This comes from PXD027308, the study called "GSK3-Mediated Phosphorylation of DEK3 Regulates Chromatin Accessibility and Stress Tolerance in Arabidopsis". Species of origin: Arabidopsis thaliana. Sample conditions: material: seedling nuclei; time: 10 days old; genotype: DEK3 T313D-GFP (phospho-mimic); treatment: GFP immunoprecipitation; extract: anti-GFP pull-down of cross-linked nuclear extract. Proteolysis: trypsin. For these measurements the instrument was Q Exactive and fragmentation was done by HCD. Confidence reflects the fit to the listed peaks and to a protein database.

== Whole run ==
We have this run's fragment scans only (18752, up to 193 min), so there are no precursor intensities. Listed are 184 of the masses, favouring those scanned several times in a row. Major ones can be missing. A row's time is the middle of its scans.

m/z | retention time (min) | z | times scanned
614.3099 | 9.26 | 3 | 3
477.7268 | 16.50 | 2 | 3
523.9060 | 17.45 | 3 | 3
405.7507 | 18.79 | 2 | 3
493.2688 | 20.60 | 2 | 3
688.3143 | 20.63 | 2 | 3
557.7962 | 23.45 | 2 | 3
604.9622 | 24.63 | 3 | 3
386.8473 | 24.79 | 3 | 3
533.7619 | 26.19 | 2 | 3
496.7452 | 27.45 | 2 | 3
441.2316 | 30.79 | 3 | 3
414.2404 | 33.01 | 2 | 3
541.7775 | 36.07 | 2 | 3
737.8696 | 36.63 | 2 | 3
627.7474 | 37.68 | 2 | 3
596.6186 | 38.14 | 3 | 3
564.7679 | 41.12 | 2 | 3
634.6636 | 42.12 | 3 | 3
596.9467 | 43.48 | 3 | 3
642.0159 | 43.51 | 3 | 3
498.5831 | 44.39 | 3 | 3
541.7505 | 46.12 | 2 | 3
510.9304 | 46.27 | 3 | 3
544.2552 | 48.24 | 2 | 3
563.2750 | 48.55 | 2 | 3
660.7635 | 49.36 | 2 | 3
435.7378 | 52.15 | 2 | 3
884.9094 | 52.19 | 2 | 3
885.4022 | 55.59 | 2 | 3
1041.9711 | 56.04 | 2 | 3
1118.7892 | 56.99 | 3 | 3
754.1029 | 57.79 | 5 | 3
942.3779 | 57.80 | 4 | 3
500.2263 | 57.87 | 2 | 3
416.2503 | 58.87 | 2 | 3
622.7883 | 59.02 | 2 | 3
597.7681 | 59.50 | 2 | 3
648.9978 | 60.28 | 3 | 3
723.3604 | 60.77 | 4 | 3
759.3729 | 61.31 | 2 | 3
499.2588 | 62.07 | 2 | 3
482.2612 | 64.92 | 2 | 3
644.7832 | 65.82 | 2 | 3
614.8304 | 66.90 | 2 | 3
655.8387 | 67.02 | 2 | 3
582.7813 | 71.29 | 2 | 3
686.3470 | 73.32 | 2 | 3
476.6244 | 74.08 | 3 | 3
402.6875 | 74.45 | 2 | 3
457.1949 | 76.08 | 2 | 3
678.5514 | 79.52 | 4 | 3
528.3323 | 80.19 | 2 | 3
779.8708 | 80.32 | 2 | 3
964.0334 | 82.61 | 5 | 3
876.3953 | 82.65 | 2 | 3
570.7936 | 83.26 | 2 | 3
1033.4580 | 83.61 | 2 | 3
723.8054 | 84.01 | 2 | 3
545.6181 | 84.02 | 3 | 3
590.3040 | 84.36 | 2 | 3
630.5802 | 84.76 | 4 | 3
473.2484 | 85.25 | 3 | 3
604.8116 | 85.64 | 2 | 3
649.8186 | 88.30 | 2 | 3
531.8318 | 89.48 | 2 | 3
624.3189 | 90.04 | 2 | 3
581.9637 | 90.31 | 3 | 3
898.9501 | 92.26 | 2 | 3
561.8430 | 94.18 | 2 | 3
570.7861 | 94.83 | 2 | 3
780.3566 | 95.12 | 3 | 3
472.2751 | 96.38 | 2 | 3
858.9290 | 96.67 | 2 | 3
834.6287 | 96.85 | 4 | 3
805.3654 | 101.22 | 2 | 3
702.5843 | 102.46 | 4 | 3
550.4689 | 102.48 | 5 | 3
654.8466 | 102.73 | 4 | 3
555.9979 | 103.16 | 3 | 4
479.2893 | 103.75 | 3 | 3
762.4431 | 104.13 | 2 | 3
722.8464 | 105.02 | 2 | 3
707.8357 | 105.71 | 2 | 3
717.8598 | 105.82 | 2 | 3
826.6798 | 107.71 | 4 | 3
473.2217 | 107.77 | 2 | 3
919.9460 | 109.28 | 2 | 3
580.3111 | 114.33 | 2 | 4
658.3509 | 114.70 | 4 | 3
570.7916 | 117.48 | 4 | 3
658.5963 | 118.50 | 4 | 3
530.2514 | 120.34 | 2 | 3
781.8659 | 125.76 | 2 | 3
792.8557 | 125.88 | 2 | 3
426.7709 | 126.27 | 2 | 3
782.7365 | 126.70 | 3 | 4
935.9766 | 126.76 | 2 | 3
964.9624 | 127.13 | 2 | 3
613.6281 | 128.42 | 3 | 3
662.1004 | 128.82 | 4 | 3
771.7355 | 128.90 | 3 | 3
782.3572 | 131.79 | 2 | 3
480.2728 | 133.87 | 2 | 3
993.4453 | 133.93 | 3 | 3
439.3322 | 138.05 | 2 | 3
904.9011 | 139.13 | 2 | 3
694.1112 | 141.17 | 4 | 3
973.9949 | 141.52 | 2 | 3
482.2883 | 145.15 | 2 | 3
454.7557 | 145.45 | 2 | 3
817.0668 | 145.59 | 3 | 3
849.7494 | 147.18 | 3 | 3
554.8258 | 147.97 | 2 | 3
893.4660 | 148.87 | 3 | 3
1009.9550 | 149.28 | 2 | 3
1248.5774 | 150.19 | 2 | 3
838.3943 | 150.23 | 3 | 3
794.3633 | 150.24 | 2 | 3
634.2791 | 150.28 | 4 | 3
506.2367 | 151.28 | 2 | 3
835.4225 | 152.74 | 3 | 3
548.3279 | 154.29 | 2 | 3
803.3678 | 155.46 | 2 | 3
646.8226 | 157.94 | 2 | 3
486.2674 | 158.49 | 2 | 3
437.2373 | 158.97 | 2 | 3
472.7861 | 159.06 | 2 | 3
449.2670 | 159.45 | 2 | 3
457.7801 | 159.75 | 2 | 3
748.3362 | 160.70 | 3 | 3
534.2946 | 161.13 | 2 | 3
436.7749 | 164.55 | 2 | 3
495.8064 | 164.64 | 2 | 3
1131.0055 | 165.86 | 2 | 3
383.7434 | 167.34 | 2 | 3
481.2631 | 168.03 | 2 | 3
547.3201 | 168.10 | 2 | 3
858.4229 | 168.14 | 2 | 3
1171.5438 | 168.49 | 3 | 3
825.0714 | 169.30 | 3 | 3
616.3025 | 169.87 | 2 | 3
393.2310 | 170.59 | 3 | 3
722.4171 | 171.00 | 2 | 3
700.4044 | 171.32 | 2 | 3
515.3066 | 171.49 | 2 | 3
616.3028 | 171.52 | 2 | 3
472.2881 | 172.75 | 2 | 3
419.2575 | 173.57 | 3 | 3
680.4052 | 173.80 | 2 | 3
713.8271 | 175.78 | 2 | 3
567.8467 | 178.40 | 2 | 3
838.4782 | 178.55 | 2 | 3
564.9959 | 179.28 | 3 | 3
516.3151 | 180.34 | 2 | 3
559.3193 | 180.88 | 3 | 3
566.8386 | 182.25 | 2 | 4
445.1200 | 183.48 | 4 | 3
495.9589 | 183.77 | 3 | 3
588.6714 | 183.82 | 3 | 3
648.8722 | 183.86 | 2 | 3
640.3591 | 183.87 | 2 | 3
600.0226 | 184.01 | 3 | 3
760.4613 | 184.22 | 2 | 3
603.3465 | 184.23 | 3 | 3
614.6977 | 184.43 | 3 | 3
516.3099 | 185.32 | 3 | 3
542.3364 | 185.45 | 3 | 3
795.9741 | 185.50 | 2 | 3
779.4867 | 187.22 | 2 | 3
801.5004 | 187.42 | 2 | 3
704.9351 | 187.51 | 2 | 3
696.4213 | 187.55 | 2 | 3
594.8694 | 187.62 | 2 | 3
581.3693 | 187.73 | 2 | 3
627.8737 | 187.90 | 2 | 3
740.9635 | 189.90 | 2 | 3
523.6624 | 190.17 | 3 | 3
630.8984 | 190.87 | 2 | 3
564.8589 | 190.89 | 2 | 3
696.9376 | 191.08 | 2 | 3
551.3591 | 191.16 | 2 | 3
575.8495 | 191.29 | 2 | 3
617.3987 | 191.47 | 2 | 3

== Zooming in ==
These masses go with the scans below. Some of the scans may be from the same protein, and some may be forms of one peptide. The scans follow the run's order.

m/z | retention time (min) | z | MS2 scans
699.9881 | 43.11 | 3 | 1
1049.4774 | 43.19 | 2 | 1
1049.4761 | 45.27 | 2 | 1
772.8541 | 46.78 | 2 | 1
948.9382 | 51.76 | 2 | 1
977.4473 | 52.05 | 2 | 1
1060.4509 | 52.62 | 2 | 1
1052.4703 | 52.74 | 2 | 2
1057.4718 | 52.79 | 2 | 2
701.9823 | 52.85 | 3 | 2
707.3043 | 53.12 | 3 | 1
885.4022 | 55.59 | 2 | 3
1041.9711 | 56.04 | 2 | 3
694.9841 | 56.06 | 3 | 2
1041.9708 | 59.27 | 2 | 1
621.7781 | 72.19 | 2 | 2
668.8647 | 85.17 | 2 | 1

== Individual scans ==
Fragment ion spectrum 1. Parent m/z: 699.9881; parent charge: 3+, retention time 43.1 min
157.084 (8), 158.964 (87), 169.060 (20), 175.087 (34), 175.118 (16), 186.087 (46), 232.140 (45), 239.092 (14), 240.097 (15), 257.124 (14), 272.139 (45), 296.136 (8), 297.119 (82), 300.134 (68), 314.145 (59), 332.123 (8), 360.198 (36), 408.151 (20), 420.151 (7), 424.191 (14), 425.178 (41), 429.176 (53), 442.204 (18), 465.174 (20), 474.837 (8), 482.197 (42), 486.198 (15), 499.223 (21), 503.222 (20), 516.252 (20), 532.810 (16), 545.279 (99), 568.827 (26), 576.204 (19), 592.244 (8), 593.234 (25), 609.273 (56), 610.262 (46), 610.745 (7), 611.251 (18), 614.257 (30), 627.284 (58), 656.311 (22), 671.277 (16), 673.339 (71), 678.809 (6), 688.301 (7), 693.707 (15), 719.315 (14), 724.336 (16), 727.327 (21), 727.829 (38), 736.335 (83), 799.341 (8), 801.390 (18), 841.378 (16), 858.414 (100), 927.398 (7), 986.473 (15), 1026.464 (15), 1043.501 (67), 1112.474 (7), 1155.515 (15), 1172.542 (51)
Interpreted peaks: y1 = 175.118; y2 = 232.140; y3 = 360.198; y5 = 545.279; y6 = 673.339; y7 = 801.390; y8 = 858.414; y9 = 986.473; y10 = 1043.501; y11 = 1172.542; y13²⁺ = 736.335; b2 = 186.087; b3 = 314.145; b4 = 442.204; b5 = 499.223; b6 = 627.284; b7 = 724.336; b10 = 1112.474; y6-NH3 = 656.311; y10-NH3 = 1026.464; y11-NH3 = 1155.515; y12-H2O²⁺ = 678.809; y13-H2O²⁺ = 727.327; y13-NH3²⁺ = 727.829; b2-NH3 = 169.060; b3-H2O = 296.136; b3-NH3 = 297.119; b4-H2O = 424.191; b4-NH3 = 425.178; b5-NH3 = 482.197; b6-H2O = 609.273; b6-NH3 = 610.262; internal QQ = 257.124; internal PW[Oxidation]-CO = 272.139; internal PW[Oxidation] = 300.134; internal W[Oxidation]E = 332.123; internal PW[Oxidation]E = 429.176; internal PW[Oxidation]EG = 486.198; internal PW[Oxidation]EGQ = 614.257; internal PW[Oxidation]EGQG = 671.277
Sequence: QGQQGQPW[Oxidation]EGQGQQGQQGR
Est. probability: 70%
Protein: 12S seed storage protein CRC (CRC, Q96318), if the peptide is right

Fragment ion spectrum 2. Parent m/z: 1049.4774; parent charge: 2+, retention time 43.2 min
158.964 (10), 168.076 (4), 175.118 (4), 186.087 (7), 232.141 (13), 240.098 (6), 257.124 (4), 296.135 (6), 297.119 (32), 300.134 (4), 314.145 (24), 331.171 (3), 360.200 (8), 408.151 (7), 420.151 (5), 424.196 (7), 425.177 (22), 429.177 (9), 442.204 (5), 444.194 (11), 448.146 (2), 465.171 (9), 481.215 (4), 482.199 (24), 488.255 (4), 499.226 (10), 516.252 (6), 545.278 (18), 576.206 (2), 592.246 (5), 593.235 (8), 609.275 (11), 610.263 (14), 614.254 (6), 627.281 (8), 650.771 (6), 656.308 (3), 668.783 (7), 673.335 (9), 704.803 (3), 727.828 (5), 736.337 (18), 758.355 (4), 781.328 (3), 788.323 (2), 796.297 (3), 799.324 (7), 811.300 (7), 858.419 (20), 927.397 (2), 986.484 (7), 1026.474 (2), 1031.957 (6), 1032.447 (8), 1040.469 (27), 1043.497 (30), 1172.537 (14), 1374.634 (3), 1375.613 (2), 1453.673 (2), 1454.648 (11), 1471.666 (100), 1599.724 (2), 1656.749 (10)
Interpreted peaks: y1 = 175.118; y2 = 232.141; y3 = 360.200; y4 = 488.255; y5 = 545.278; y6 = 673.335; y8 = 858.419; y9 = 986.484; y10 = 1043.497; y11 = 1172.537; y13 = 1471.666; y13²⁺ = 736.337; y14 = 1599.724; y15 = 1656.749; b2 = 186.087; b3 = 314.145; b4 = 442.204; b5 = 499.226; b6 = 627.281; y6-NH3 = 656.308; y10-NH3 = 1026.474; y13-NH3 = 1454.648; y13-NH3²⁺ = 727.828; b2-H2O = 168.076; b3-H2O = 296.135; b3-NH3 = 297.119; b4-H2O = 424.196; b4-NH3 = 425.177; b5-H2O = 481.215; b5-NH3 = 482.199; b6-H2O = 609.275; b6-NH3 = 610.263; precursor-H2O²⁺ = 1040.469; internal QQ = 257.124; internal PW[Oxidation] = 300.134; internal PW[Oxidation]E = 429.177; internal PW[Oxidation]EGQ = 614.254
Sequence: QGQQGQPW[Oxidation]EGQGQQGQQGR
Est. probability: 70%
Protein: 12S seed storage protein CRC (CRC, Q96318), if the peptide is right

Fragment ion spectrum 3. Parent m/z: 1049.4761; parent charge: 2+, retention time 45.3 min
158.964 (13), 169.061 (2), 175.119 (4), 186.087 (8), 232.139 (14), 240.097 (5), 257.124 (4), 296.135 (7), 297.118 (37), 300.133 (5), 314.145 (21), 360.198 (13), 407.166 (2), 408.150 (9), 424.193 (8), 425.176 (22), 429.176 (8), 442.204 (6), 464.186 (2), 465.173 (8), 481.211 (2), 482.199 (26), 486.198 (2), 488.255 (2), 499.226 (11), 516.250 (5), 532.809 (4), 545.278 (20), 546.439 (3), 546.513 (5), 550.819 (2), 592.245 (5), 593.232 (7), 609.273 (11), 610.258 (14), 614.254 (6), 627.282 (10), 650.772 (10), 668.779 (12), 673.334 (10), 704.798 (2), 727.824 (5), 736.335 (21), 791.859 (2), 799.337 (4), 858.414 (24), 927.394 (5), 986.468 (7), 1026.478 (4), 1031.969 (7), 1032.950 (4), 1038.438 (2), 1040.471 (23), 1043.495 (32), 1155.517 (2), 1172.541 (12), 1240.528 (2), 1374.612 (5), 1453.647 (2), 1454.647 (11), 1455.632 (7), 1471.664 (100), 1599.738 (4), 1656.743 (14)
Interpreted peaks: y1 = 175.119; y2 = 232.139; y3 = 360.198; y4 = 488.255; y5 = 545.278; y6 = 673.334; y8 = 858.414; y9 = 986.468; y10 = 1043.495; y11 = 1172.541; y12 = 1374.612; y13 = 1471.664; y13²⁺ = 736.335; y14 = 1599.738; y15 = 1656.743; b2 = 186.087; b3 = 314.145; b4 = 442.204; b5 = 499.226; b6 = 627.282; b11 = 1240.528; y10-NH3 = 1026.478; y11-NH3 = 1155.517; y13-H2O = 1453.647; y13-NH3 = 1454.647; y13-NH3²⁺ = 727.824; y14-NH3²⁺ = 791.859; b2-NH3 = 169.061; b3-H2O = 296.135; b3-NH3 = 297.118; b4-H2O = 424.193; b4-NH3 = 425.176; b5-H2O = 481.211; b5-NH3 = 482.199; b6-H2O = 609.273; b6-NH3 = 610.258; precursor-H2O²⁺ = 1040.471; internal QQ = 257.124; internal PW[Oxidation] = 300.133; internal PW[Oxidation]E = 429.176; internal PW[Oxidation]EG = 486.198; internal PW[Oxidation]EGQ = 614.254
Sequence: QGQQGQPW[Oxidation]EGQGQQGQQGR
Est. probability: 90%
Protein: 12S seed storage protein CRC (CRC, Q96318)

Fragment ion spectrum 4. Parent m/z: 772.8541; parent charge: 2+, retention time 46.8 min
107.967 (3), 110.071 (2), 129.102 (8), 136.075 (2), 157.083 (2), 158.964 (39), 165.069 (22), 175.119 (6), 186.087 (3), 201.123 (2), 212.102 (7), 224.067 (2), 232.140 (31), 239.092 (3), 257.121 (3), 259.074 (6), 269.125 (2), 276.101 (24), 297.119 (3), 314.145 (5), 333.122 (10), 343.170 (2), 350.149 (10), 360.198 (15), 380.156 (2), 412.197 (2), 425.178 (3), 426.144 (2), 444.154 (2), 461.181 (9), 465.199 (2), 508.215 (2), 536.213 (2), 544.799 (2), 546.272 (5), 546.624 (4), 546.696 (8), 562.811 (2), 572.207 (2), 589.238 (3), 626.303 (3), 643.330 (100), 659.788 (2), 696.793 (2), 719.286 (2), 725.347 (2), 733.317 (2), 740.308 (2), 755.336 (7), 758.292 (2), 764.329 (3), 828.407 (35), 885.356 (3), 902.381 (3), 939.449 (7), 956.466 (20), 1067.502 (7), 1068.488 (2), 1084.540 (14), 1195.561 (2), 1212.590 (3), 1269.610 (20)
Interpreted peaks: y1 = 175.119; y2 = 232.140; y3 = 360.198; y4 = 546.272; y5 = 643.330; y7 = 828.407; y8 = 956.466; y10 = 1212.590; y11 = 1269.610; b2 = 276.101; b3 = 333.122; b4 = 461.181; b5 = 589.238; b8 = 902.381; y3-NH3 = 343.170; y5-NH3 = 626.303; y8-NH3 = 939.449; y9-NH3 = 1067.502; y10-NH3 = 1195.561; b2-CH4SO = 212.102; b2-NH3 = 259.074; b3-CH4SO = 269.125; b4-NH3 = 444.154; b5-NH3 = 572.207; b8-NH3 = 885.356; internal QG = 186.087; internal QGQ = 314.145; internal QPW = 412.197
Sequence: M[Oxidation]QGQQQGQPWQGR
Est. probability: 99%
Protein: 12S seed storage protein CRC (CRC, Q96318)

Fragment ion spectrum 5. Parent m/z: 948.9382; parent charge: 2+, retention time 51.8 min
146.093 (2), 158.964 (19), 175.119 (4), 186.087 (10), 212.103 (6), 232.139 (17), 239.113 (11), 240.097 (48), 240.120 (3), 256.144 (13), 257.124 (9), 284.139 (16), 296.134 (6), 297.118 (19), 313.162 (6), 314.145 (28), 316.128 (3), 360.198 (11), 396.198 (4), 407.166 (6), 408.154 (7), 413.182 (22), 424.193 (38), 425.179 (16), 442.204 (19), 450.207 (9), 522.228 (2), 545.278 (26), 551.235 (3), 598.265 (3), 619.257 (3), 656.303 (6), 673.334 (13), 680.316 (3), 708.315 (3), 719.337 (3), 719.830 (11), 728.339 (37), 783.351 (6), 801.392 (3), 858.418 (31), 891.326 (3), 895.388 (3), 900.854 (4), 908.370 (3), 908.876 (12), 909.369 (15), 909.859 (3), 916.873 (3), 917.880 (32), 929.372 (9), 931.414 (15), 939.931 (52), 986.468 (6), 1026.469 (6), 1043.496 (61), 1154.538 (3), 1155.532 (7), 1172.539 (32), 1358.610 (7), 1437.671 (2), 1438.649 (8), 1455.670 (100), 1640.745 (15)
Against scan 3, this peptide measures about 201.08 Da lighter. Shared peaks include that scan's y2, y3, y5, y6, y8, y9, y10 and y11. Moved by the same mass: scan 3's y15 to 1455.670 (y13 here).
Interpreted peaks: y1 = 175.119; y2 = 232.139; y3 = 360.198; y5 = 545.278; y6 = 673.334; y7 = 801.392; y8 = 858.418; y9 = 986.468; y10 = 1043.496; y11 = 1172.539; y12 = 1358.610; y13 = 1455.670; y13²⁺ = 728.339; y15 = 1640.745; b2 = 257.124; b3 = 314.145; b4 = 442.204; y6-NH3 = 656.303; y10-NH3 = 1026.469; y11-H2O = 1154.538; y13-H2O = 1437.671; y13-NH3 = 1438.649; y13-H2O²⁺ = 719.337; y13-NH3²⁺ = 719.830; b2-H2O = 239.113; b2-NH3 = 240.097; b3-H2O = 296.134; b3-NH3 = 297.118; b4-H2O = 424.193; b4-NH3 = 425.179; b5-NH3 = 522.228; b6-NH3 = 708.315; precursor-H2O²⁺ = 939.931; internal QG = 186.087; internal PW-CO = 256.144; internal PW = 284.139; internal WE = 316.128; internal PWE = 413.182; internal PWEGQ = 598.265
Sequence: QQGQPWEGQGQQGQQGR
Est. probability: 99%
Protein: 12S seed storage protein CRC (CRC, Q96318)

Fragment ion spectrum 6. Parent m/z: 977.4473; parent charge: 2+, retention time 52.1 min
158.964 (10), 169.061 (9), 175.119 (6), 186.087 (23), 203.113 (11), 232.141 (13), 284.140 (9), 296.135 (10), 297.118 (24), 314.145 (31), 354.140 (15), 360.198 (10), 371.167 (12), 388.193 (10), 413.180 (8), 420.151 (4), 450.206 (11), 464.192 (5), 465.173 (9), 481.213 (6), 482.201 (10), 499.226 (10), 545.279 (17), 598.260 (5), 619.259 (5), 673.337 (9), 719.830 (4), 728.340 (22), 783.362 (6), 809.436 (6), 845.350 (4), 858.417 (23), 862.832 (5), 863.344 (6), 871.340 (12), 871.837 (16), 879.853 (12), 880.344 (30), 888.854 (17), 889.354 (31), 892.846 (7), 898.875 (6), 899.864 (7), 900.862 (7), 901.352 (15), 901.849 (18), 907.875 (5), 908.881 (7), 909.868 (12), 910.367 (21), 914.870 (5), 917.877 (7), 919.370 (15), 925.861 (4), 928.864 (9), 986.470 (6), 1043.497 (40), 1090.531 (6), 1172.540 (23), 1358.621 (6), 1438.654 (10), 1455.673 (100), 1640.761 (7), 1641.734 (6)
Against scan 5, the neutral mass is about 57.02 Da heavier. Shared peaks include scan 5's y8, y9, y10, y11, y12, y13, y13²⁺ and y15. Shifted by that mass: that scan's b2 to 314.145 (b3 here), b3 to 371.167 (b4 here), b4 to 499.226 (b5 here).
Interpreted peaks: y1 = 175.119; y2 = 232.141; y3 = 360.198; y5 = 545.279; y6 = 673.337; y8 = 858.417; y9 = 986.470; y10 = 1043.497; y11 = 1172.540; y12 = 1358.621; y13 = 1455.673; y13²⁺ = 728.340; y15 = 1640.761; b2 = 186.087; b3 = 314.145; b4 = 371.167; b5 = 499.226; y13-NH3 = 1438.654; y13-NH3²⁺ = 719.830; y14-H2O²⁺ = 783.362; b2-NH3 = 169.061; b3-H2O = 296.135; b3-NH3 = 297.118; b4-NH3 = 354.140; b5-H2O = 481.213; b5-NH3 = 482.201; internal PW = 284.140; internal PWE = 413.180; internal PWEGQ = 598.260
Sequence: GQQGQPWEGQGQQGQQGR
Est. probability: 99%
Protein: 12S seed storage protein CRC (CRC, Q96318)

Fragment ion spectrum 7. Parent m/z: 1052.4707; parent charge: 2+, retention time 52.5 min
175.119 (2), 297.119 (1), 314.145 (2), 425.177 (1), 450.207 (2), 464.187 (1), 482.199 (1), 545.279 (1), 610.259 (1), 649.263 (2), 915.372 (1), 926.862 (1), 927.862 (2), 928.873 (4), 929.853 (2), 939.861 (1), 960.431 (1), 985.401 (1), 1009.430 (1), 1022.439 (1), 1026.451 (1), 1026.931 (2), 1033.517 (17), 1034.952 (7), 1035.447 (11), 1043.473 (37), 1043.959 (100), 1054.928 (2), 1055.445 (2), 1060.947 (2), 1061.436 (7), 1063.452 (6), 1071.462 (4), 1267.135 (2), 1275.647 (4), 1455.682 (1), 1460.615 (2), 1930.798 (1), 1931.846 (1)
Interpreted peaks: none
Sequence: none found

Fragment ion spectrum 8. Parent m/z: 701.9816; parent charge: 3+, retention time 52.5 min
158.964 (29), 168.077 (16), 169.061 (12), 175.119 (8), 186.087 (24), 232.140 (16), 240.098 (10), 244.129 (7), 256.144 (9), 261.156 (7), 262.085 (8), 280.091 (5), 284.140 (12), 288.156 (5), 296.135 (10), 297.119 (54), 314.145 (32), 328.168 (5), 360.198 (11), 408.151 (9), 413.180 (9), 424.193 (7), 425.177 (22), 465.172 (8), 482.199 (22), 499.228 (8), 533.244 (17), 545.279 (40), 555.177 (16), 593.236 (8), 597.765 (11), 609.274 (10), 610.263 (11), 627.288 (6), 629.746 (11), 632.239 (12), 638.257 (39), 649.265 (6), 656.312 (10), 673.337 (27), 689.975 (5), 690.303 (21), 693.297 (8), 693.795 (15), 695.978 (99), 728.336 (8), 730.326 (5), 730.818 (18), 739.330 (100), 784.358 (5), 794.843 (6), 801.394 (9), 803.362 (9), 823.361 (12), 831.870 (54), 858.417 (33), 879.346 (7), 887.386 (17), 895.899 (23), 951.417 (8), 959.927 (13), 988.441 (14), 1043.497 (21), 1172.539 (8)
Compared with scan 3, the neutral mass is about 5.99 Da heavier. Shared peaks include scan 3's b6, y1, y2, y3, y5, y6, y8 and y10. Shifted by that mass, divided by the ion's charge: that scan's y13²⁺ to 739.330.
Interpreted peaks: y1 = 175.119; y2 = 232.140; y3 = 360.198; y5 = 545.279; y6 = 673.337; y7 = 801.394; y8 = 858.417; y10 = 1043.497; y11²⁺ = 597.765; y13²⁺ = 739.330; y14²⁺ = 803.362; y15²⁺ = 831.870; y16²⁺ = 895.899; y17²⁺ = 959.927; y18²⁺ = 988.441; b2 = 186.087; b3 = 314.145; b5 = 499.228; b6 = 627.288; y6-NH3 = 656.312; y13-H2O²⁺ = 730.326; y13-NH3²⁺ = 730.818; y14-NH3²⁺ = 794.843; y15-NH3²⁺ = 823.361; y16-NH3²⁺ = 887.386; y17-NH3²⁺ = 951.417; b2-H2O = 168.077; b2-NH3 = 169.061; b3-H2O = 296.135; b3-NH3 = 297.119; b4-H2O = 424.193; b4-NH3 = 425.177; b5-NH3 = 482.199; b6-H2O = 609.274; b6-NH3 = 610.263; precursor-H2O³⁺ = 695.978; internal PW-CO = 256.144; internal PW = 284.140
Sequence: QGQQGQPWEGQGQQGQQGR plus a sodium ion in place of a proton (+21.982 Da), site not determined
Est. probability: 90%
Protein: 12S seed storage protein CRC (CRC, Q96318)

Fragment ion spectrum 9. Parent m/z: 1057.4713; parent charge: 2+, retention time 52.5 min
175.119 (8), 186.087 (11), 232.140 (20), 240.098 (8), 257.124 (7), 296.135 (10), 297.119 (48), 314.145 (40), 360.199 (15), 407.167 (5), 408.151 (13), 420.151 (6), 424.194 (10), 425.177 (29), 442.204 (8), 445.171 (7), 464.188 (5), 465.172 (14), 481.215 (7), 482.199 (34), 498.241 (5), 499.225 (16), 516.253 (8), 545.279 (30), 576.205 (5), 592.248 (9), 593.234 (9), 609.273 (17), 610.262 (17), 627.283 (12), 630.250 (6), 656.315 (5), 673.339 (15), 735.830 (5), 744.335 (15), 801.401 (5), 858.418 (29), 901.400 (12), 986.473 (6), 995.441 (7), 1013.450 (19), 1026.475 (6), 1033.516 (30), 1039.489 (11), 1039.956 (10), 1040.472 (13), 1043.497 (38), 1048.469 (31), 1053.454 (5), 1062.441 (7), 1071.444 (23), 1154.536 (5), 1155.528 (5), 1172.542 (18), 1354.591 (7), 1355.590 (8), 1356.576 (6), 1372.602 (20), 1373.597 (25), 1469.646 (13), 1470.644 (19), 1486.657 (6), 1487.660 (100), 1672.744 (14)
Compared with scan 8, this peptide measures about 10.01 Da heavier. Shared peaks include that scan's y1, y2, y3, y5, y6, y7, y8 and y10. Moved by the same mass, divided by the ion's charge: that scan's y13²⁺ to 744.335.
Interpreted peaks: y1 = 175.119; y2 = 232.140; y3 = 360.199; y5 = 545.279; y6 = 673.339; y7 = 801.401; y8 = 858.418; y9 = 986.473; y10 = 1043.497; y11 = 1172.542; y13 = 1487.660; y13²⁺ = 744.335; y15 = 1672.744; b2 = 186.087; b3 = 314.145; b4 = 442.204; b5 = 499.225; b6 = 627.283; b9 = 1071.444; y6-NH3 = 656.315; y10-NH3 = 1026.475; y11-H2O = 1154.536; y12-H2O = 1372.602; y13-H2O = 1469.646; y13-NH3 = 1470.644; b3-H2O = 296.135; b3-NH3 = 297.119; b4-H2O = 424.194; b4-NH3 = 425.177; b5-H2O = 481.215; b5-NH3 = 482.199; b6-H2O = 609.273; b6-NH3 = 610.262; precursor-H2O²⁺ = 1048.469; internal QQ = 257.124; internal PW[Dioxidation]E = 445.171; internal PW[Dioxidation]EGQ = 630.250; y12-H2O isotope = 1373.597
Sequence: QGQQGQPW[Dioxidation]EGQGQQGQQGR
Est. probability: 90%
Protein: 12S seed storage protein CRC (CRC, Q96318)

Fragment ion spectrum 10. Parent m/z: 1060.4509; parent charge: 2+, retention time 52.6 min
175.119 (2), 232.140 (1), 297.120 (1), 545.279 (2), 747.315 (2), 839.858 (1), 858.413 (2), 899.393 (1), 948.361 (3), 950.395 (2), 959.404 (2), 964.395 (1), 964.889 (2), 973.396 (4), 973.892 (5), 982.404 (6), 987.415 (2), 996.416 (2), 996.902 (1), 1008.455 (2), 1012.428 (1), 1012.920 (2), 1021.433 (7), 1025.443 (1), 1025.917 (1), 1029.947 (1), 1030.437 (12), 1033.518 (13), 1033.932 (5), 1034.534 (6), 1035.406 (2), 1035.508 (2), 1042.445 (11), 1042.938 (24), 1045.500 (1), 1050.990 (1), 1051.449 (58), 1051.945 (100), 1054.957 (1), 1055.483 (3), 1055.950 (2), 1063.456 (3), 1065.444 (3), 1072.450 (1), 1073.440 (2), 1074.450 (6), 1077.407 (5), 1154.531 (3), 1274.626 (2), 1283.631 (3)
Interpreted peaks: y1 = 175.119; y2 = 232.140; y5 = 545.279; y8 = 858.413; y13²⁺ = 747.315; y15²⁺ = 839.858; y18²⁺ = 996.416; b9 = 1077.407; y17-NH3²⁺ = 959.404; y18-H2O²⁺ = 987.415; b3-NH3 = 297.120; precursor-H2O²⁺ = 1051.449; precursor-NH3²⁺ = 1051.945
Sequence: QGQQGQPWEGQGQQGQQGR with a calcium ion in place of two protons (+37.947 Da); the site is not settled
Est. probability: 40%
Protein: 12S seed storage protein CRC (CRC, Q96318), if the peptide is right

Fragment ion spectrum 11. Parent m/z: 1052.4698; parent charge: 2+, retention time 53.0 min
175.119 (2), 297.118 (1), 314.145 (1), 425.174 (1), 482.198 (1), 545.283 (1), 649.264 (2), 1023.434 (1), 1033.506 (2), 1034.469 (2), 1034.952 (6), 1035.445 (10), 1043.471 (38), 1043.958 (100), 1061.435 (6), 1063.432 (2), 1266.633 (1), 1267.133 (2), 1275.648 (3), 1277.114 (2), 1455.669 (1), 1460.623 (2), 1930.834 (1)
Interpreted peaks: none
Sequence: unassigned

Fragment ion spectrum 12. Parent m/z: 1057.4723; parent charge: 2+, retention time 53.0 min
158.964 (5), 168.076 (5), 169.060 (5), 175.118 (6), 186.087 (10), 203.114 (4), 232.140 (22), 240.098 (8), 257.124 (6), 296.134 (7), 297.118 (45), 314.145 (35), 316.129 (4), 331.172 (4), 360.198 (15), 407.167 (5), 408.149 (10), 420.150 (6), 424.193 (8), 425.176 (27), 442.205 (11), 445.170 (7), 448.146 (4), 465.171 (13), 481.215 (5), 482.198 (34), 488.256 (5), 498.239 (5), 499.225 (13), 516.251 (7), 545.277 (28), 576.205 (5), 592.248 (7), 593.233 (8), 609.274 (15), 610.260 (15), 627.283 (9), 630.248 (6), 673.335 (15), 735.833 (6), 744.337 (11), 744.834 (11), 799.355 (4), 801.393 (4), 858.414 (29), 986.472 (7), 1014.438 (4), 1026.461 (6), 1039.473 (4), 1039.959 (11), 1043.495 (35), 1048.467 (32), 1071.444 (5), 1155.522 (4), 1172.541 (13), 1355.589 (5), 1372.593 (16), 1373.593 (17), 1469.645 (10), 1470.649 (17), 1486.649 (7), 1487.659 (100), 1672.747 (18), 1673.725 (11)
Same precursor as scan 9. The peaks in common include scan 9's y7, y8, y9, y10, y11, y13, y13²⁺ and y15.
Interpreted peaks: y1 = 175.118; y2 = 232.140; y3 = 360.198; y4 = 488.256; y5 = 545.277; y6 = 673.335; y7 = 801.393; y8 = 858.414; y9 = 986.472; y10 = 1043.495; y11 = 1172.541; y13 = 1487.659; y13²⁺ = 744.337; y15 = 1672.747; b2 = 186.087; b3 = 314.145; b4 = 442.205; b5 = 499.225; b6 = 627.283; b9 = 1071.444; y10-NH3 = 1026.461; y12-H2O = 1372.593; y13-H2O = 1469.645; y14-H2O²⁺ = 799.355; b2-H2O = 168.076; b2-NH3 = 169.060; b3-H2O = 296.134; b3-NH3 = 297.118; b4-H2O = 424.193; b4-NH3 = 425.176; b5-H2O = 481.215; b5-NH3 = 482.198; b6-H2O = 609.274; b6-NH3 = 610.260; precursor-H2O²⁺ = 1048.467; internal QQ = 257.124; internal PW[Dioxidation] = 316.129; internal PW[Dioxidation]E = 445.170; internal PW[Dioxidation]EGQ = 630.248; y13²⁺ isotope = 744.834; y12-H2O isotope = 1373.593; y13-H2O isotope = 1470.649
Sequence: QGQQGQPW[Dioxidation]EGQGQQGQQGR
Est. probability: 90%
Protein: 12S seed storage protein CRC (CRC, Q96318)

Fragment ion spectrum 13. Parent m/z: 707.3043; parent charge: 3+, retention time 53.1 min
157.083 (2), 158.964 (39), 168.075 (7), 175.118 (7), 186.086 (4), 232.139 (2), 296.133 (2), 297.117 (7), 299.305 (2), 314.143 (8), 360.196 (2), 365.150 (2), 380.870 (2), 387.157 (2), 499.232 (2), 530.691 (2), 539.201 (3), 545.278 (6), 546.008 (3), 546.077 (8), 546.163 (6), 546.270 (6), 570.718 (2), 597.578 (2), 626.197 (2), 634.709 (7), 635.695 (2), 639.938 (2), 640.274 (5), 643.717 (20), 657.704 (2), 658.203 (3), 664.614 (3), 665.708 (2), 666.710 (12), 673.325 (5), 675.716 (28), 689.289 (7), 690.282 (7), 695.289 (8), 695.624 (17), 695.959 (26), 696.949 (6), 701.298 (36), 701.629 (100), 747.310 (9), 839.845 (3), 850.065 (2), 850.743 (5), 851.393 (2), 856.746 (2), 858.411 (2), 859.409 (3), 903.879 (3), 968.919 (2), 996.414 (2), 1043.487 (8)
Relative to scan 12, the neutral mass is about 5.96 Da heavier. The peaks in common include scan 12's b3, y1, y2, y3, y5, y6, y8 and y10. Moved by the same mass, divided by the ion's charge: that scan's y13²⁺ to 747.310.
Interpreted peaks: y1 = 175.118; y2 = 232.139; y3 = 360.196; y5 = 545.278; y6 = 673.325; y8 = 858.411; y10 = 1043.487; y13²⁺ = 747.310; y15²⁺ = 839.845; y16²⁺ = 903.879; y18²⁺ = 996.414; y18³⁺ = 664.614; b2 = 186.086; b3 = 314.143; b2-H2O = 168.075; b3-H2O = 296.133; b3-NH3 = 297.117; precursor-H2O³⁺ = 701.298; precursor-NH3³⁺ = 701.629
Sequence: QGQQGQPWEGQGQQGQQGR, carrying a calcium ion in place of two protons (+37.947 Da) at an undetermined site
Est. probability: 90%
Protein: 12S seed storage protein CRC (CRC, Q96318)

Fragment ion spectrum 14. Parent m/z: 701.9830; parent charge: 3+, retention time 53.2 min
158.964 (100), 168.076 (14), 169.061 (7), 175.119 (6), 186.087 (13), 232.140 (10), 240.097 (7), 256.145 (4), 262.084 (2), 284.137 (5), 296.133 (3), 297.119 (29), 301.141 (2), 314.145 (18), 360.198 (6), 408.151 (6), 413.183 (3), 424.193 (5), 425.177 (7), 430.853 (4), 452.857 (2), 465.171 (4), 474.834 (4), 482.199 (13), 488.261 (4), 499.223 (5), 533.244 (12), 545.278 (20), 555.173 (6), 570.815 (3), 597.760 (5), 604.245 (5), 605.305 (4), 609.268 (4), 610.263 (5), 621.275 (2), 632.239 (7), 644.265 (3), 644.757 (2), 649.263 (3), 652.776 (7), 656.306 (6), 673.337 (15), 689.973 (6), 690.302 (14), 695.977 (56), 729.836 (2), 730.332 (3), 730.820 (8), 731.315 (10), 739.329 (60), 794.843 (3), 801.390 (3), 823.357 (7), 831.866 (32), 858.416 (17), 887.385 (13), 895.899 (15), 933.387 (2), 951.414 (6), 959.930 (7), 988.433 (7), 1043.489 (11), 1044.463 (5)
The same precursor as scan 8. Shared peaks include scan 8's y8, y10, y11²⁺, y13²⁺, y15²⁺, y16²⁺, y17²⁺ and y18²⁺.
Interpreted peaks: y1 = 175.119; y2 = 232.140; y3 = 360.198; y4 = 488.261; y5 = 545.278; y6 = 673.337; y7 = 801.390; y8 = 858.416; y10 = 1043.489; y11²⁺ = 597.760; y13²⁺ = 739.329; y15²⁺ = 831.866; y16²⁺ = 895.899; y17²⁺ = 959.930; y18²⁺ = 988.433; b2 = 186.087; b3 = 314.145; b5 = 499.223; y6-NH3 = 656.306; y13-NH3²⁺ = 730.820; y14-NH3²⁺ = 794.843; y15-NH3²⁺ = 823.357; y16-NH3²⁺ = 887.385; y17-NH3²⁺ = 951.414; b2-H2O = 168.076; b2-NH3 = 169.061; b3-H2O = 296.133; b3-NH3 = 297.119; b4-H2O = 424.193; b4-NH3 = 425.177; b5-NH3 = 482.199; b6-H2O = 609.268; b6-NH3 = 610.263; precursor-H2O³⁺ = 695.977; internal PW-CO = 256.145; internal PW = 284.137; y13-NH3²⁺ isotope = 731.315
Sequence: QGQQGQPWEGQGQQGQQGR, carrying a sodium ion in place of a proton (+21.982 Da) at an undetermined site
Est. probability: 90%
Protein: 12S seed storage protein CRC (CRC, Q96318)

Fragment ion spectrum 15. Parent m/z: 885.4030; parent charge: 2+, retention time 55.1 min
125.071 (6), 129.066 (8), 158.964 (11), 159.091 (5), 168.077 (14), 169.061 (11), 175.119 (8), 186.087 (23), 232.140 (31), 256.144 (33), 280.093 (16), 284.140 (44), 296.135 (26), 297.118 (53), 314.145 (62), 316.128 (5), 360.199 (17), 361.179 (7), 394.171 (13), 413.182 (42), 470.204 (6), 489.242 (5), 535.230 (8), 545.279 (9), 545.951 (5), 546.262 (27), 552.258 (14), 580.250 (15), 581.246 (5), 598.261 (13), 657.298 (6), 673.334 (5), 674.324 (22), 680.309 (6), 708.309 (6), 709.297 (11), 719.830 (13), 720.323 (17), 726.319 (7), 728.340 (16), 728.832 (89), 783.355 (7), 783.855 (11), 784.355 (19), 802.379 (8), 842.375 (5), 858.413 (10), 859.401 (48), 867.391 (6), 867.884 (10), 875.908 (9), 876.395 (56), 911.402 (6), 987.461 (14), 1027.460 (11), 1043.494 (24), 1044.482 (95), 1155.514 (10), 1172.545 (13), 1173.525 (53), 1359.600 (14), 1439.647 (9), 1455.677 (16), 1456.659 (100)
Against scan 5, the neutral mass is about 127.07 Da lighter. The peaks in common include scan 5's y1, y2 and y3. Moved by the same mass: that scan's y6 to 546.262 (y5 here), y7 to 674.324 (y6 here), y9 to 859.401 (y8 here).
Interpreted peaks: y1 = 175.119; y2 = 232.140; y3 = 360.199; y4 = 489.242; y5 = 546.262; y6 = 674.324; y7 = 802.379; y8 = 859.401; y9 = 987.461; y10 = 1044.482; y11 = 1173.525; y12 = 1359.600; y12²⁺ = 680.309; y13 = 1456.659; y13²⁺ = 728.832; b2 = 186.087; b3 = 314.145; b6 = 726.319; b8 = 911.402; y6-NH3 = 657.298; y8-NH3 = 842.375; y10-NH3 = 1027.460; y11-H2O = 1155.514; y13-H2O²⁺ = 719.830; y13-NH3²⁺ = 720.323; y14-H2O²⁺ = 783.855; y14-NH3²⁺ = 784.355; b2-H2O = 168.077; b2-NH3 = 169.061; b3-H2O = 296.135; b3-NH3 = 297.118; b4-NH3 = 394.171; b5-NH3 = 580.250; b6-H2O = 708.309; b6-NH3 = 709.297; precursor-H2O²⁺ = 876.395; internal PW-CO = 256.144; internal PW = 284.140; internal WE = 316.128; internal PWE = 413.182; internal PWEG = 470.204; internal PWEGQ = 598.261; W immonium = 159.091
Sequence: QGQPWEGQGQQGQ[Deamidated]QGR
Est. probability: 75%
Lower-ranked matches: QGQPWEGQGQQGQQ[Deamidated]GR, 20%
Positional isomers that this scan does not fully resolve.
Protein: 12S seed storage protein CRC (CRC, Q96318)

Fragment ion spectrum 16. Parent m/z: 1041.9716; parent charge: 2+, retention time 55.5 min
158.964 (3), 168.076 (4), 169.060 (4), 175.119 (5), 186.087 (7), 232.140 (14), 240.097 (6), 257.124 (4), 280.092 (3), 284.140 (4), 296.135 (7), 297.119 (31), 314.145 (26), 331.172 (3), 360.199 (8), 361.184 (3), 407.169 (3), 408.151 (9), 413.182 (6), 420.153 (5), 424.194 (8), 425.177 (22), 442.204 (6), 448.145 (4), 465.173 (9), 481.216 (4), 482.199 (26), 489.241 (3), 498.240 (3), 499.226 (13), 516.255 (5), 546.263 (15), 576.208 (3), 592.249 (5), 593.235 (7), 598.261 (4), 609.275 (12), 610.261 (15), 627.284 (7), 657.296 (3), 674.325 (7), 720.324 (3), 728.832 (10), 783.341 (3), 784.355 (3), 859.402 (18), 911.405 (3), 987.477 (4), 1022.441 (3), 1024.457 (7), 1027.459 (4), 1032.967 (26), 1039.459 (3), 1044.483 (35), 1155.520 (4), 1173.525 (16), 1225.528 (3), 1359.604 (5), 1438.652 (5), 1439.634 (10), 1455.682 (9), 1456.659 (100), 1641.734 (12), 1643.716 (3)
Interpreted peaks: y1 = 175.119; y2 = 232.140; y3 = 360.199; y4 = 489.241; y5 = 546.263; y6 = 674.325; y8 = 859.402; y10 = 1044.483; y11 = 1173.525; y12 = 1359.604; y13 = 1456.659; y13²⁺ = 728.832; y15 = 1641.734; b2 = 186.087; b3 = 314.145; b4 = 442.204; b5 = 499.226; b6 = 627.284; b9 = 1039.459; y6-NH3 = 657.296; y10-NH3 = 1027.459; y11-H2O = 1155.520; y13-H2O = 1438.652; y13-NH3 = 1439.634; y13-NH3²⁺ = 720.324; y14-NH3²⁺ = 784.355; b2-H2O = 168.076; b2-NH3 = 169.060; b3-H2O = 296.135; b3-NH3 = 297.119; b4-H2O = 424.194; b4-NH3 = 425.177; b5-H2O = 481.216; b5-NH3 = 482.199; b6-H2O = 609.275; b6-NH3 = 610.261; b9-NH3 = 1022.441; precursor-H2O²⁺ = 1032.967; internal QQ = 257.124; internal PW = 284.140; internal PWE = 413.182; internal PWEGQ = 598.261
Sequence: QGQQGQPWEGQGQQGQ[Deamidated]QGR
Est. probability: 50%
Lower-ranked matches: QGQQGQPWEGQGQQGQQ[Deamidated]GR, 50%
Positional isomers that this scan does not fully resolve.
Protein: 12S seed storage protein CRC (CRC, Q96318)

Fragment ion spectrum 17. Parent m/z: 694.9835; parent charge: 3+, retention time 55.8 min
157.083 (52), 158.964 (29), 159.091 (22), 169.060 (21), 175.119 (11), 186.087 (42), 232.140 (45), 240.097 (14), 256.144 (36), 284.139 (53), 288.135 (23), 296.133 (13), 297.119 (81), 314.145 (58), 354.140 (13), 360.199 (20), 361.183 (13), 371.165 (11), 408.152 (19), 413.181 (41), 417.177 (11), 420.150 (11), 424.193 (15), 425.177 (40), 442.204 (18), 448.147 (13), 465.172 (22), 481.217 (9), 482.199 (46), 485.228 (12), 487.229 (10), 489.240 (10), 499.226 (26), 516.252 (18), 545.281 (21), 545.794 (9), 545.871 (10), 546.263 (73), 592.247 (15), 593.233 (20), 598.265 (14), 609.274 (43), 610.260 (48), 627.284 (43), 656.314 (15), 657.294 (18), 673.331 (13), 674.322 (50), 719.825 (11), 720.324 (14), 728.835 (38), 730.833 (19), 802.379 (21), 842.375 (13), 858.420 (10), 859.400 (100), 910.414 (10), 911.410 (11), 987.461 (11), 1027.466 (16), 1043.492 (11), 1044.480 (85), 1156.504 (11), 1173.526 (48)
Against scan 3, the neutral mass is about 15.01 Da lighter. Recurring here: that scan's b2, b3, b4, b5, b6, y1 and y2. Shifted by that mass, divided by the ion's charge: scan 3's y13²⁺ to 728.835.
Interpreted peaks: y1 = 175.119; y2 = 232.140; y3 = 361.183; y4 = 489.240; y5 = 546.263; y6 = 674.322; y7 = 802.379; y8 = 859.400; y9 = 987.461; y10 = 1044.480; y11 = 1173.526; y13²⁺ = 728.835; b2 = 186.087; b3 = 314.145; b4 = 442.204; b5 = 499.226; b6 = 627.284; b8 = 910.414; y6-NH3 = 657.294; y8-NH3 = 842.375; y11-NH3 = 1156.504; y13-H2O²⁺ = 719.825; y13-NH3²⁺ = 720.324; b2-NH3 = 169.060; b3-H2O = 296.133; b3-NH3 = 297.119; b4-H2O = 424.193; b4-NH3 = 425.177; b5-H2O = 481.217; b5-NH3 = 482.199; b6-H2O = 609.274; b6-NH3 = 610.260; internal PW-CO = 256.144; internal PW = 284.139; internal GQQG = 371.165; internal PWE = 413.181; internal PWEGQ = 598.265; W immonium = 159.091
Sequence: QGQQGQPWEGQGQQGQQ[Deamidated]GR
Est. probability: 65%
Lower-ranked matches: QGQQGQPWEGQGQQGQ[Deamidated]QGR, 35%
Positional isomers that this scan does not fully resolve.
Protein: 12S seed storage protein CRC (CRC, Q96318)

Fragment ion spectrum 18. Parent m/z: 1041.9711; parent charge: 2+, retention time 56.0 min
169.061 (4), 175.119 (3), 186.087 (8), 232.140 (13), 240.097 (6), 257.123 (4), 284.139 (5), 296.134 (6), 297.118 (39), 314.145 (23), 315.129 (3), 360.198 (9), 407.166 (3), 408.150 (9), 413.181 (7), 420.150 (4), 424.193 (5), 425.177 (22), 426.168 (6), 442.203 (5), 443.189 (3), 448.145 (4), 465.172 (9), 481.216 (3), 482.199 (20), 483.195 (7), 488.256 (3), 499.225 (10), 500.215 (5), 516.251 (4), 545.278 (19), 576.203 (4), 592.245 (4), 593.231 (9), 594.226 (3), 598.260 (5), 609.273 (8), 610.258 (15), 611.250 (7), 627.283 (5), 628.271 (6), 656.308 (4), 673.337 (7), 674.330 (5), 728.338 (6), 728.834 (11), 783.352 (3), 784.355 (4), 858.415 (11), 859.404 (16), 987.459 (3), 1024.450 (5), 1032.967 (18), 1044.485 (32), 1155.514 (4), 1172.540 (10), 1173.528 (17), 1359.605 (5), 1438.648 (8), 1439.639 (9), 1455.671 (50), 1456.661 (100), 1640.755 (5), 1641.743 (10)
Against scan 3, the neutral mass is about 15.01 Da lighter. Shared peaks include that scan's b5, b6, y1, y2, y3, y4, y5 and y6. Shifted by that mass, divided by the ion's charge: scan 3's y12 to 1359.605, y13 to 1456.661, y13²⁺ to 728.834, y15 to 1641.743.
Interpreted peaks: y1 = 175.119; y2 = 232.140; y3 = 360.198; y4 = 488.256; y5 = 545.278; y6 = 673.337; y8 = 859.404; y9 = 987.459; y10 = 1044.485; y11 = 1173.528; y12 = 1359.605; y13 = 1456.661; y13²⁺ = 728.834; y15 = 1641.743; b2 = 186.087; b3 = 314.145; b4 = 442.203; b5 = 499.225; b6 = 627.283; y6-NH3 = 656.308; y11-H2O = 1155.514; y13-H2O = 1438.648; y13-NH3 = 1439.639; b2-NH3 = 169.061; b3-H2O = 296.134; b3-NH3 = 297.118; b4-H2O = 424.193; b4-NH3 = 425.177; b5-H2O = 481.216; b5-NH3 = 482.199; b6-H2O = 609.273; b6-NH3 = 610.258; precursor-H2O²⁺ = 1032.967; internal QQ = 257.123; internal PW = 284.139; internal EGQ = 315.129; internal PWE = 413.181; internal QGQ[Deamidated]Q = 443.189; internal PWEGQ = 598.260
Sequence: QGQQGQPWEGQGQ[Deamidated]QGQQGR
Est. probability: 55%
Lower-ranked matches: QGQQGQPWEGQ[Deamidated]GQQGQQGR, 35%; QGQQGQPWEGQGQQ[Deamidated]GQQGR, 10%
Positional isomers that this scan does not fully resolve.
Protein: 12S seed storage protein CRC (CRC, Q96318)

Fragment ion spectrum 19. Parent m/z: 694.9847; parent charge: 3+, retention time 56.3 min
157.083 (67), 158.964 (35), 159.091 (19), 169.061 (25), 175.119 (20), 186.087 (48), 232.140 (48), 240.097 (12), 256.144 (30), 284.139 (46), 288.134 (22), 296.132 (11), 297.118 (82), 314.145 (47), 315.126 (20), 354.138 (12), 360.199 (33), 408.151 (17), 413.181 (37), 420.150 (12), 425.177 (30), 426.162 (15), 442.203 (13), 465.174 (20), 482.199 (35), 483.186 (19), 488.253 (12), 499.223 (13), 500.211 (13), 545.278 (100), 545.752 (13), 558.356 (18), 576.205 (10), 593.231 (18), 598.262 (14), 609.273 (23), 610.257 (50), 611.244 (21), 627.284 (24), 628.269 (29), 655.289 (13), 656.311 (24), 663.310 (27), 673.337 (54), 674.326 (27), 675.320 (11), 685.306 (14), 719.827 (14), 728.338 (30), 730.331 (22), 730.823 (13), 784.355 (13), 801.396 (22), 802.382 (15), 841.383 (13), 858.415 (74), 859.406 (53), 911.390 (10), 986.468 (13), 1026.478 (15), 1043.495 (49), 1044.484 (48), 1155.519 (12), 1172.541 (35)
Interpreted peaks: y1 = 175.119; y2 = 232.140; y3 = 360.199; y4 = 488.253; y5 = 545.278; y6 = 673.337; y7 = 801.396; y8 = 858.415; y9 = 986.468; y10 = 1043.495; y11 = 1172.541; y13²⁺ = 728.338; b2 = 186.087; b3 = 314.145; b5 = 500.211; b6 = 628.269; b8 = 911.390; y6-NH3 = 656.311; y8-NH3 = 841.383; y10-NH3 = 1026.478; y11-NH3 = 1155.519; y13-NH3²⁺ = 719.827; b2-NH3 = 169.061; b3-H2O = 296.132; b3-NH3 = 297.118; b4-H2O = 425.177; b4-NH3 = 426.162; b5-H2O = 482.199; b5-NH3 = 483.186; b6-H2O = 610.257; b6-NH3 = 611.244; internal PW-CO = 256.144; internal PW = 284.139; internal PWE = 413.181; internal QGQQ = 442.203; internal PWEGQ = 598.262; W immonium = 159.091
Sequence: QGQQ[Deamidated]GQPWEGQGQQGQQGR
Est. probability: 40%
Lower-ranked matches: QGQQGQ[Deamidated]PWEGQGQQGQQGR, 25%; QGQQGQPWEGQGQQGQQGR selected as M+1, 25%; QGQ[Deamidated]QGQPWEGQGQQGQQGR, 5%
Protein: 12S seed storage protein CRC (CRC, Q96318)

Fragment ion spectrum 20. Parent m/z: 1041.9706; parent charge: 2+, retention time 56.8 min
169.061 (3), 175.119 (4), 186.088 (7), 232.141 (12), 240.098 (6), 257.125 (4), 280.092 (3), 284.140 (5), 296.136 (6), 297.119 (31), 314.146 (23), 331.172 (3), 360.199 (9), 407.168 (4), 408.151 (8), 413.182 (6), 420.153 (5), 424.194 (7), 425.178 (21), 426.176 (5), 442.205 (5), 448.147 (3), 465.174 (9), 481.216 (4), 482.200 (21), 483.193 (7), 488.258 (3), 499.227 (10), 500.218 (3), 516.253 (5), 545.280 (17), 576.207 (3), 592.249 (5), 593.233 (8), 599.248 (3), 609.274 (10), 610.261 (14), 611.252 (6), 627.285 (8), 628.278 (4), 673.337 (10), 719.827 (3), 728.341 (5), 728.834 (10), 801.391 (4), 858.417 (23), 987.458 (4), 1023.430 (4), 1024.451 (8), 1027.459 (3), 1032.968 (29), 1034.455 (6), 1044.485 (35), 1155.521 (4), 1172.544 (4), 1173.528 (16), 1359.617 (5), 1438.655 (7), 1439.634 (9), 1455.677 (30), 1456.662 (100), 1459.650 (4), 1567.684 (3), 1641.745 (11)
Relative to scan 3, the neutral mass is about 15.01 Da lighter. Shared peaks include that scan's b6, y1, y2, y3, y4, y5, y6 and y8. Shifted by that mass, divided by the ion's charge: scan 3's y12 to 1359.617, y13 to 1456.662, y13²⁺ to 728.834, y15 to 1641.745.
Interpreted peaks: y1 = 175.119; y2 = 232.141; y3 = 360.199; y4 = 488.258; y5 = 545.280; y6 = 673.337; y7 = 801.391; y8 = 858.417; y9 = 987.458; y10 = 1044.485; y11 = 1173.528; y12 = 1359.617; y13 = 1456.662; y13²⁺ = 728.834; y15 = 1641.745; b2 = 186.088; b3 = 314.146; b4 = 442.205; b5 = 499.227; b6 = 627.285; y10-NH3 = 1027.459; y11-H2O = 1155.521; y13-H2O = 1438.655; y13-NH3 = 1439.634; y13-H2O²⁺ = 719.827; y14-NH3 = 1567.684; b2-NH3 = 169.061; b3-H2O = 296.136; b3-NH3 = 297.119; b4-H2O = 424.194; b4-NH3 = 425.178; b5-H2O = 481.216; b5-NH3 = 482.200; b6-H2O = 609.274; b6-NH3 = 610.261; precursor-H2O²⁺ = 1032.968; internal QQ = 257.125; internal PW = 284.140; internal PWE = 413.182; internal PWEGQ[Deamidated] = 599.248
Sequence: QGQQGQPWEGQ[Deamidated]GQQGQQGR
Est. probability: 99%
Protein: 12S seed storage protein CRC (CRC, Q96318)

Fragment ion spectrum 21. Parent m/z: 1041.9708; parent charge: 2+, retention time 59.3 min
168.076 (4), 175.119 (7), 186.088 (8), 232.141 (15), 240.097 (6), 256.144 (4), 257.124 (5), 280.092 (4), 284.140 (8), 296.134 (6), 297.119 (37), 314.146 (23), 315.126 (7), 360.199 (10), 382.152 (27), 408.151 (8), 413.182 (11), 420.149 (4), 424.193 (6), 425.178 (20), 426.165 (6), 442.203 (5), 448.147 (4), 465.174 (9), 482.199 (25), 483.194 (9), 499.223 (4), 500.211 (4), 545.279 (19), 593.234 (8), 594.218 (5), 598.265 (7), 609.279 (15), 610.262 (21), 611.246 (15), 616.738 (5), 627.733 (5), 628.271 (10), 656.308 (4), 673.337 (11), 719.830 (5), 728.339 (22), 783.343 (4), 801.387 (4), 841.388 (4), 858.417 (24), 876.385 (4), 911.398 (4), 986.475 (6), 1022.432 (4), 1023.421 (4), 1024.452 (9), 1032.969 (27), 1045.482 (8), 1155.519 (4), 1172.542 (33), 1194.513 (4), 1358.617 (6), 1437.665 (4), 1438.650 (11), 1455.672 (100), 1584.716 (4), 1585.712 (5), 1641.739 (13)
The same precursor as scan 20, but 3 min later. A modification may sit on another residue here, which would move the fragments between the two sites. The peaks in common include scan 20's b5, y1, y2, y3, y5, y6, y8 and y15.
Interpreted peaks: y1 = 175.119; y2 = 232.141; y3 = 360.199; y5 = 545.279; y6 = 673.337; y8 = 858.417; y9 = 986.475; y11 = 1172.542; y12 = 1358.617; y13 = 1455.672; y13²⁺ = 728.339; y14 = 1584.716; y15 = 1641.739; b2 = 186.088; b3 = 314.146; b4 = 442.203; b5 = 499.223; b6 = 628.271; b8 = 911.398; y6-NH3 = 656.308; y8-NH3 = 841.388; y11-NH3 = 1155.519; y13-H2O = 1437.665; y13-NH3 = 1438.650; y13-NH3²⁺ = 719.830; b2-H2O = 168.076; b3-H2O = 296.134; b3-NH3 = 297.119; b4-H2O = 424.193; b4-NH3 = 425.178; b5-NH3 = 482.199; b6-H2O = 610.262; b6-NH3 = 611.246; b9-H2O = 1022.432; b9-NH3 = 1023.421; precursor-H2O²⁺ = 1032.969; internal PW-CO = 256.144; internal QQ = 257.124; internal PW = 284.140; internal Q[Deamidated]PW = 413.182; internal PWEGQ = 598.265; y14 isotope = 1585.712
Sequence: QGQQGQ[Deamidated]PWEGQGQQGQQGR
Est. probability: 99%
Protein: 12S seed storage protein CRC (CRC, Q96318)

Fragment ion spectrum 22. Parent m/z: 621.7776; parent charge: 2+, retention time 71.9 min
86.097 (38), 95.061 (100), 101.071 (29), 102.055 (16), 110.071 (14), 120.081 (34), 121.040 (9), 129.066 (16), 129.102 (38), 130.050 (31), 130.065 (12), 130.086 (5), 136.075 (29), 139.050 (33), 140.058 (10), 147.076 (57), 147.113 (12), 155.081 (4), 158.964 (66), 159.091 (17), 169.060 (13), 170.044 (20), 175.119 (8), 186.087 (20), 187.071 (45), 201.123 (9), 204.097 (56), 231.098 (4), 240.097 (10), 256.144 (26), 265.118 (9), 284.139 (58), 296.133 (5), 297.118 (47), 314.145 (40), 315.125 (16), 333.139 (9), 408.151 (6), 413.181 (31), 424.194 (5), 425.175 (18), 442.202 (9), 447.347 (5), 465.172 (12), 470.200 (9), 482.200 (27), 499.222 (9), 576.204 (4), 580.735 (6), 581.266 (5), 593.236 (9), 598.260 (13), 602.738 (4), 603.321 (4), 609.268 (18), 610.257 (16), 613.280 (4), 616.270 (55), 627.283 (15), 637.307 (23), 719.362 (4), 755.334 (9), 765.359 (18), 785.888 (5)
Relative to scan 20, the neutral mass is about 840.39 Da lighter. Recurring here: that scan's b2, b3, b4, b5 and b6. Moved by the same mass: scan 20's y9 to 147.076 (y1 here), y10 to 204.097 (y2 here), y11 to 333.139 (y3 here), y13 to 616.270 (y5 here).
Interpreted peaks: y1 = 147.076; y2 = 204.097; y3 = 333.139; y5 = 616.270; b2 = 186.087; b3 = 314.145; b4 = 442.202; b5 = 499.222; b6 = 627.283; y1-H2O = 129.066; y1-NH3 = 130.050; y2-NH3 = 187.071; y3-H2O = 315.125; y5-H2O = 598.260; b2-NH3 = 169.060; b3-H2O = 296.133; b3-NH3 = 297.118; b4-H2O = 424.194; b4-NH3 = 425.175; b5-NH3 = 482.200; b6-H2O = 609.268; b6-NH3 = 610.257; a1 = 101.071; internal PW-CO = 256.144; internal PW = 284.139; internal PWE = 413.181; internal PWEG = 470.200; E immonium = 102.055; W immonium = 159.091
Sequence: QGQQGQPWEGQ
Est. probability: 99%
Protein: 12S seed storage protein CRC (CRC, Q96318)

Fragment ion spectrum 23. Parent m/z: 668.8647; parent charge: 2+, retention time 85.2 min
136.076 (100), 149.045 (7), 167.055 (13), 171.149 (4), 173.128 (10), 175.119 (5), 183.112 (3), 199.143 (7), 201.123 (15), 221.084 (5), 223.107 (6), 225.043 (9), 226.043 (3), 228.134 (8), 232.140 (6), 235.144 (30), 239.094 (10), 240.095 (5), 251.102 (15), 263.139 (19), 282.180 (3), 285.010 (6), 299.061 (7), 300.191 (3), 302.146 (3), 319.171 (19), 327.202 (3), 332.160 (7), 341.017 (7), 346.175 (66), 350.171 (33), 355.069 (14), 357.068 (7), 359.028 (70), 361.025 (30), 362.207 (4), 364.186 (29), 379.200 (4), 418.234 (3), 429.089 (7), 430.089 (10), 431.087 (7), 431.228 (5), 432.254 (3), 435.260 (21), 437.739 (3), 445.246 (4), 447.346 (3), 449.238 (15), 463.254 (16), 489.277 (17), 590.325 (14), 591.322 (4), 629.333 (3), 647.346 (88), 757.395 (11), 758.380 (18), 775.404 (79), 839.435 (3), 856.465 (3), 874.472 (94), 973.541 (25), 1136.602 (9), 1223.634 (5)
Interpreted peaks: y1 = 175.119; y2 = 232.140; y3 = 319.171; y4 = 432.254; y5 = 489.277; y6 = 590.325; y7 = 647.346; y8 = 775.404; y9 = 874.472; y9²⁺ = 437.739; y10 = 973.541; y11 = 1136.602; y12 = 1223.634; b2 = 201.123; b3 = 364.186; b4 = 463.254; y3-NH3 = 302.146; y7-H2O = 629.333; y8-H2O = 757.395; y8-NH3 = 758.380; y8-H2O²⁺ = 379.200; y9-H2O = 856.465; b2-H2O = 183.112; b3-H2O = 346.175; b4-H2O = 445.246; a2 = 173.128; a4 = 435.260; internal VV-CO = 171.149; internal VV = 199.143; internal SY-CO = 223.107; internal VQ = 228.134; internal YV-CO = 235.144; internal SY = 251.102; internal YV = 263.139; internal VVQ = 327.202; internal SYV-H2O = 332.160; internal SYV = 350.171; internal YVV = 362.207; internal SYVV = 449.238; Y immonium = 136.076
Sequence: ISYVVQGTGISGR
Est. probability: 99%
Protein: 12S seed storage protein CRC (CRC, Q96318)

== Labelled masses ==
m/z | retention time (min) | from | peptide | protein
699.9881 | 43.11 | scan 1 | QGQQGQPW[Oxidation]EGQGQQGQQGR (uncertain) | CRC, if the peptide is right
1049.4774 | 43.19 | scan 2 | QGQQGQPW[Oxidation]EGQGQQGQQGR (uncertain) | CRC, if the peptide is right
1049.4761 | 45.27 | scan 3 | QGQQGQPW[Oxidation]EGQGQQGQQGR | CRC
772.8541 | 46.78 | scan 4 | M[Oxidation]QGQQQGQPWQGR | CRC
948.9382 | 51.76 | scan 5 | QQGQPWEGQGQQGQQGR | CRC
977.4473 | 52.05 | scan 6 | GQQGQPWEGQGQQGQQGR | CRC
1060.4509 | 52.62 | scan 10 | QGQQGQPWEGQGQQGQQGR, carrying a calcium ion in place of two protons (+37.947 Da) at an undetermined site (only a guess) | CRC, if the peptide is right
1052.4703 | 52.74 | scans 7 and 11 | unknown | -
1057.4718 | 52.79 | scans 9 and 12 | QGQQGQPW[Dioxidation]EGQGQQGQQGR | CRC
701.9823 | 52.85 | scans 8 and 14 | QGQQGQPWEGQGQQGQQGR with a sodium ion in place of a proton (+21.982 Da) (unlocalised) | CRC
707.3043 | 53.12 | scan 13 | QGQQGQPWEGQGQQGQQGR plus a calcium ion in place of two protons (+37.947 Da), site not determined | CRC
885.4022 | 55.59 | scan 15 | QGQPWEGQGQQGQ[Deamidated]QGR (site uncertain) | CRC
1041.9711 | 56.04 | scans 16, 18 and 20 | QGQQGQPWEGQ[Deamidated]GQQGQQGR | CRC
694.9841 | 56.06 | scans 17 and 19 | QGQQGQPWEGQGQQGQQ[Deamidated]GR (site uncertain) | CRC
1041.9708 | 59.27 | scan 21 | QGQQGQ[Deamidated]PWEGQGQQGQQGR | CRC
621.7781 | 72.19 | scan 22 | QGQQGQPWEGQ | CRC
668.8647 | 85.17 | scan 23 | ISYVVQGTGISGR | CRC

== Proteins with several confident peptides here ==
- Scans 3, 4, 5, 6, 8, 9, 12, 13, 14, 15, 16, 17, 18, 19, 20, 21, 22 and 23: 7 peptides of 12S seed storage protein CRC (CRC, Q96318). These scans cover residues 96-108 and 123-154 of its 524 residues. Scans 1, 2 and 10 may belong here too.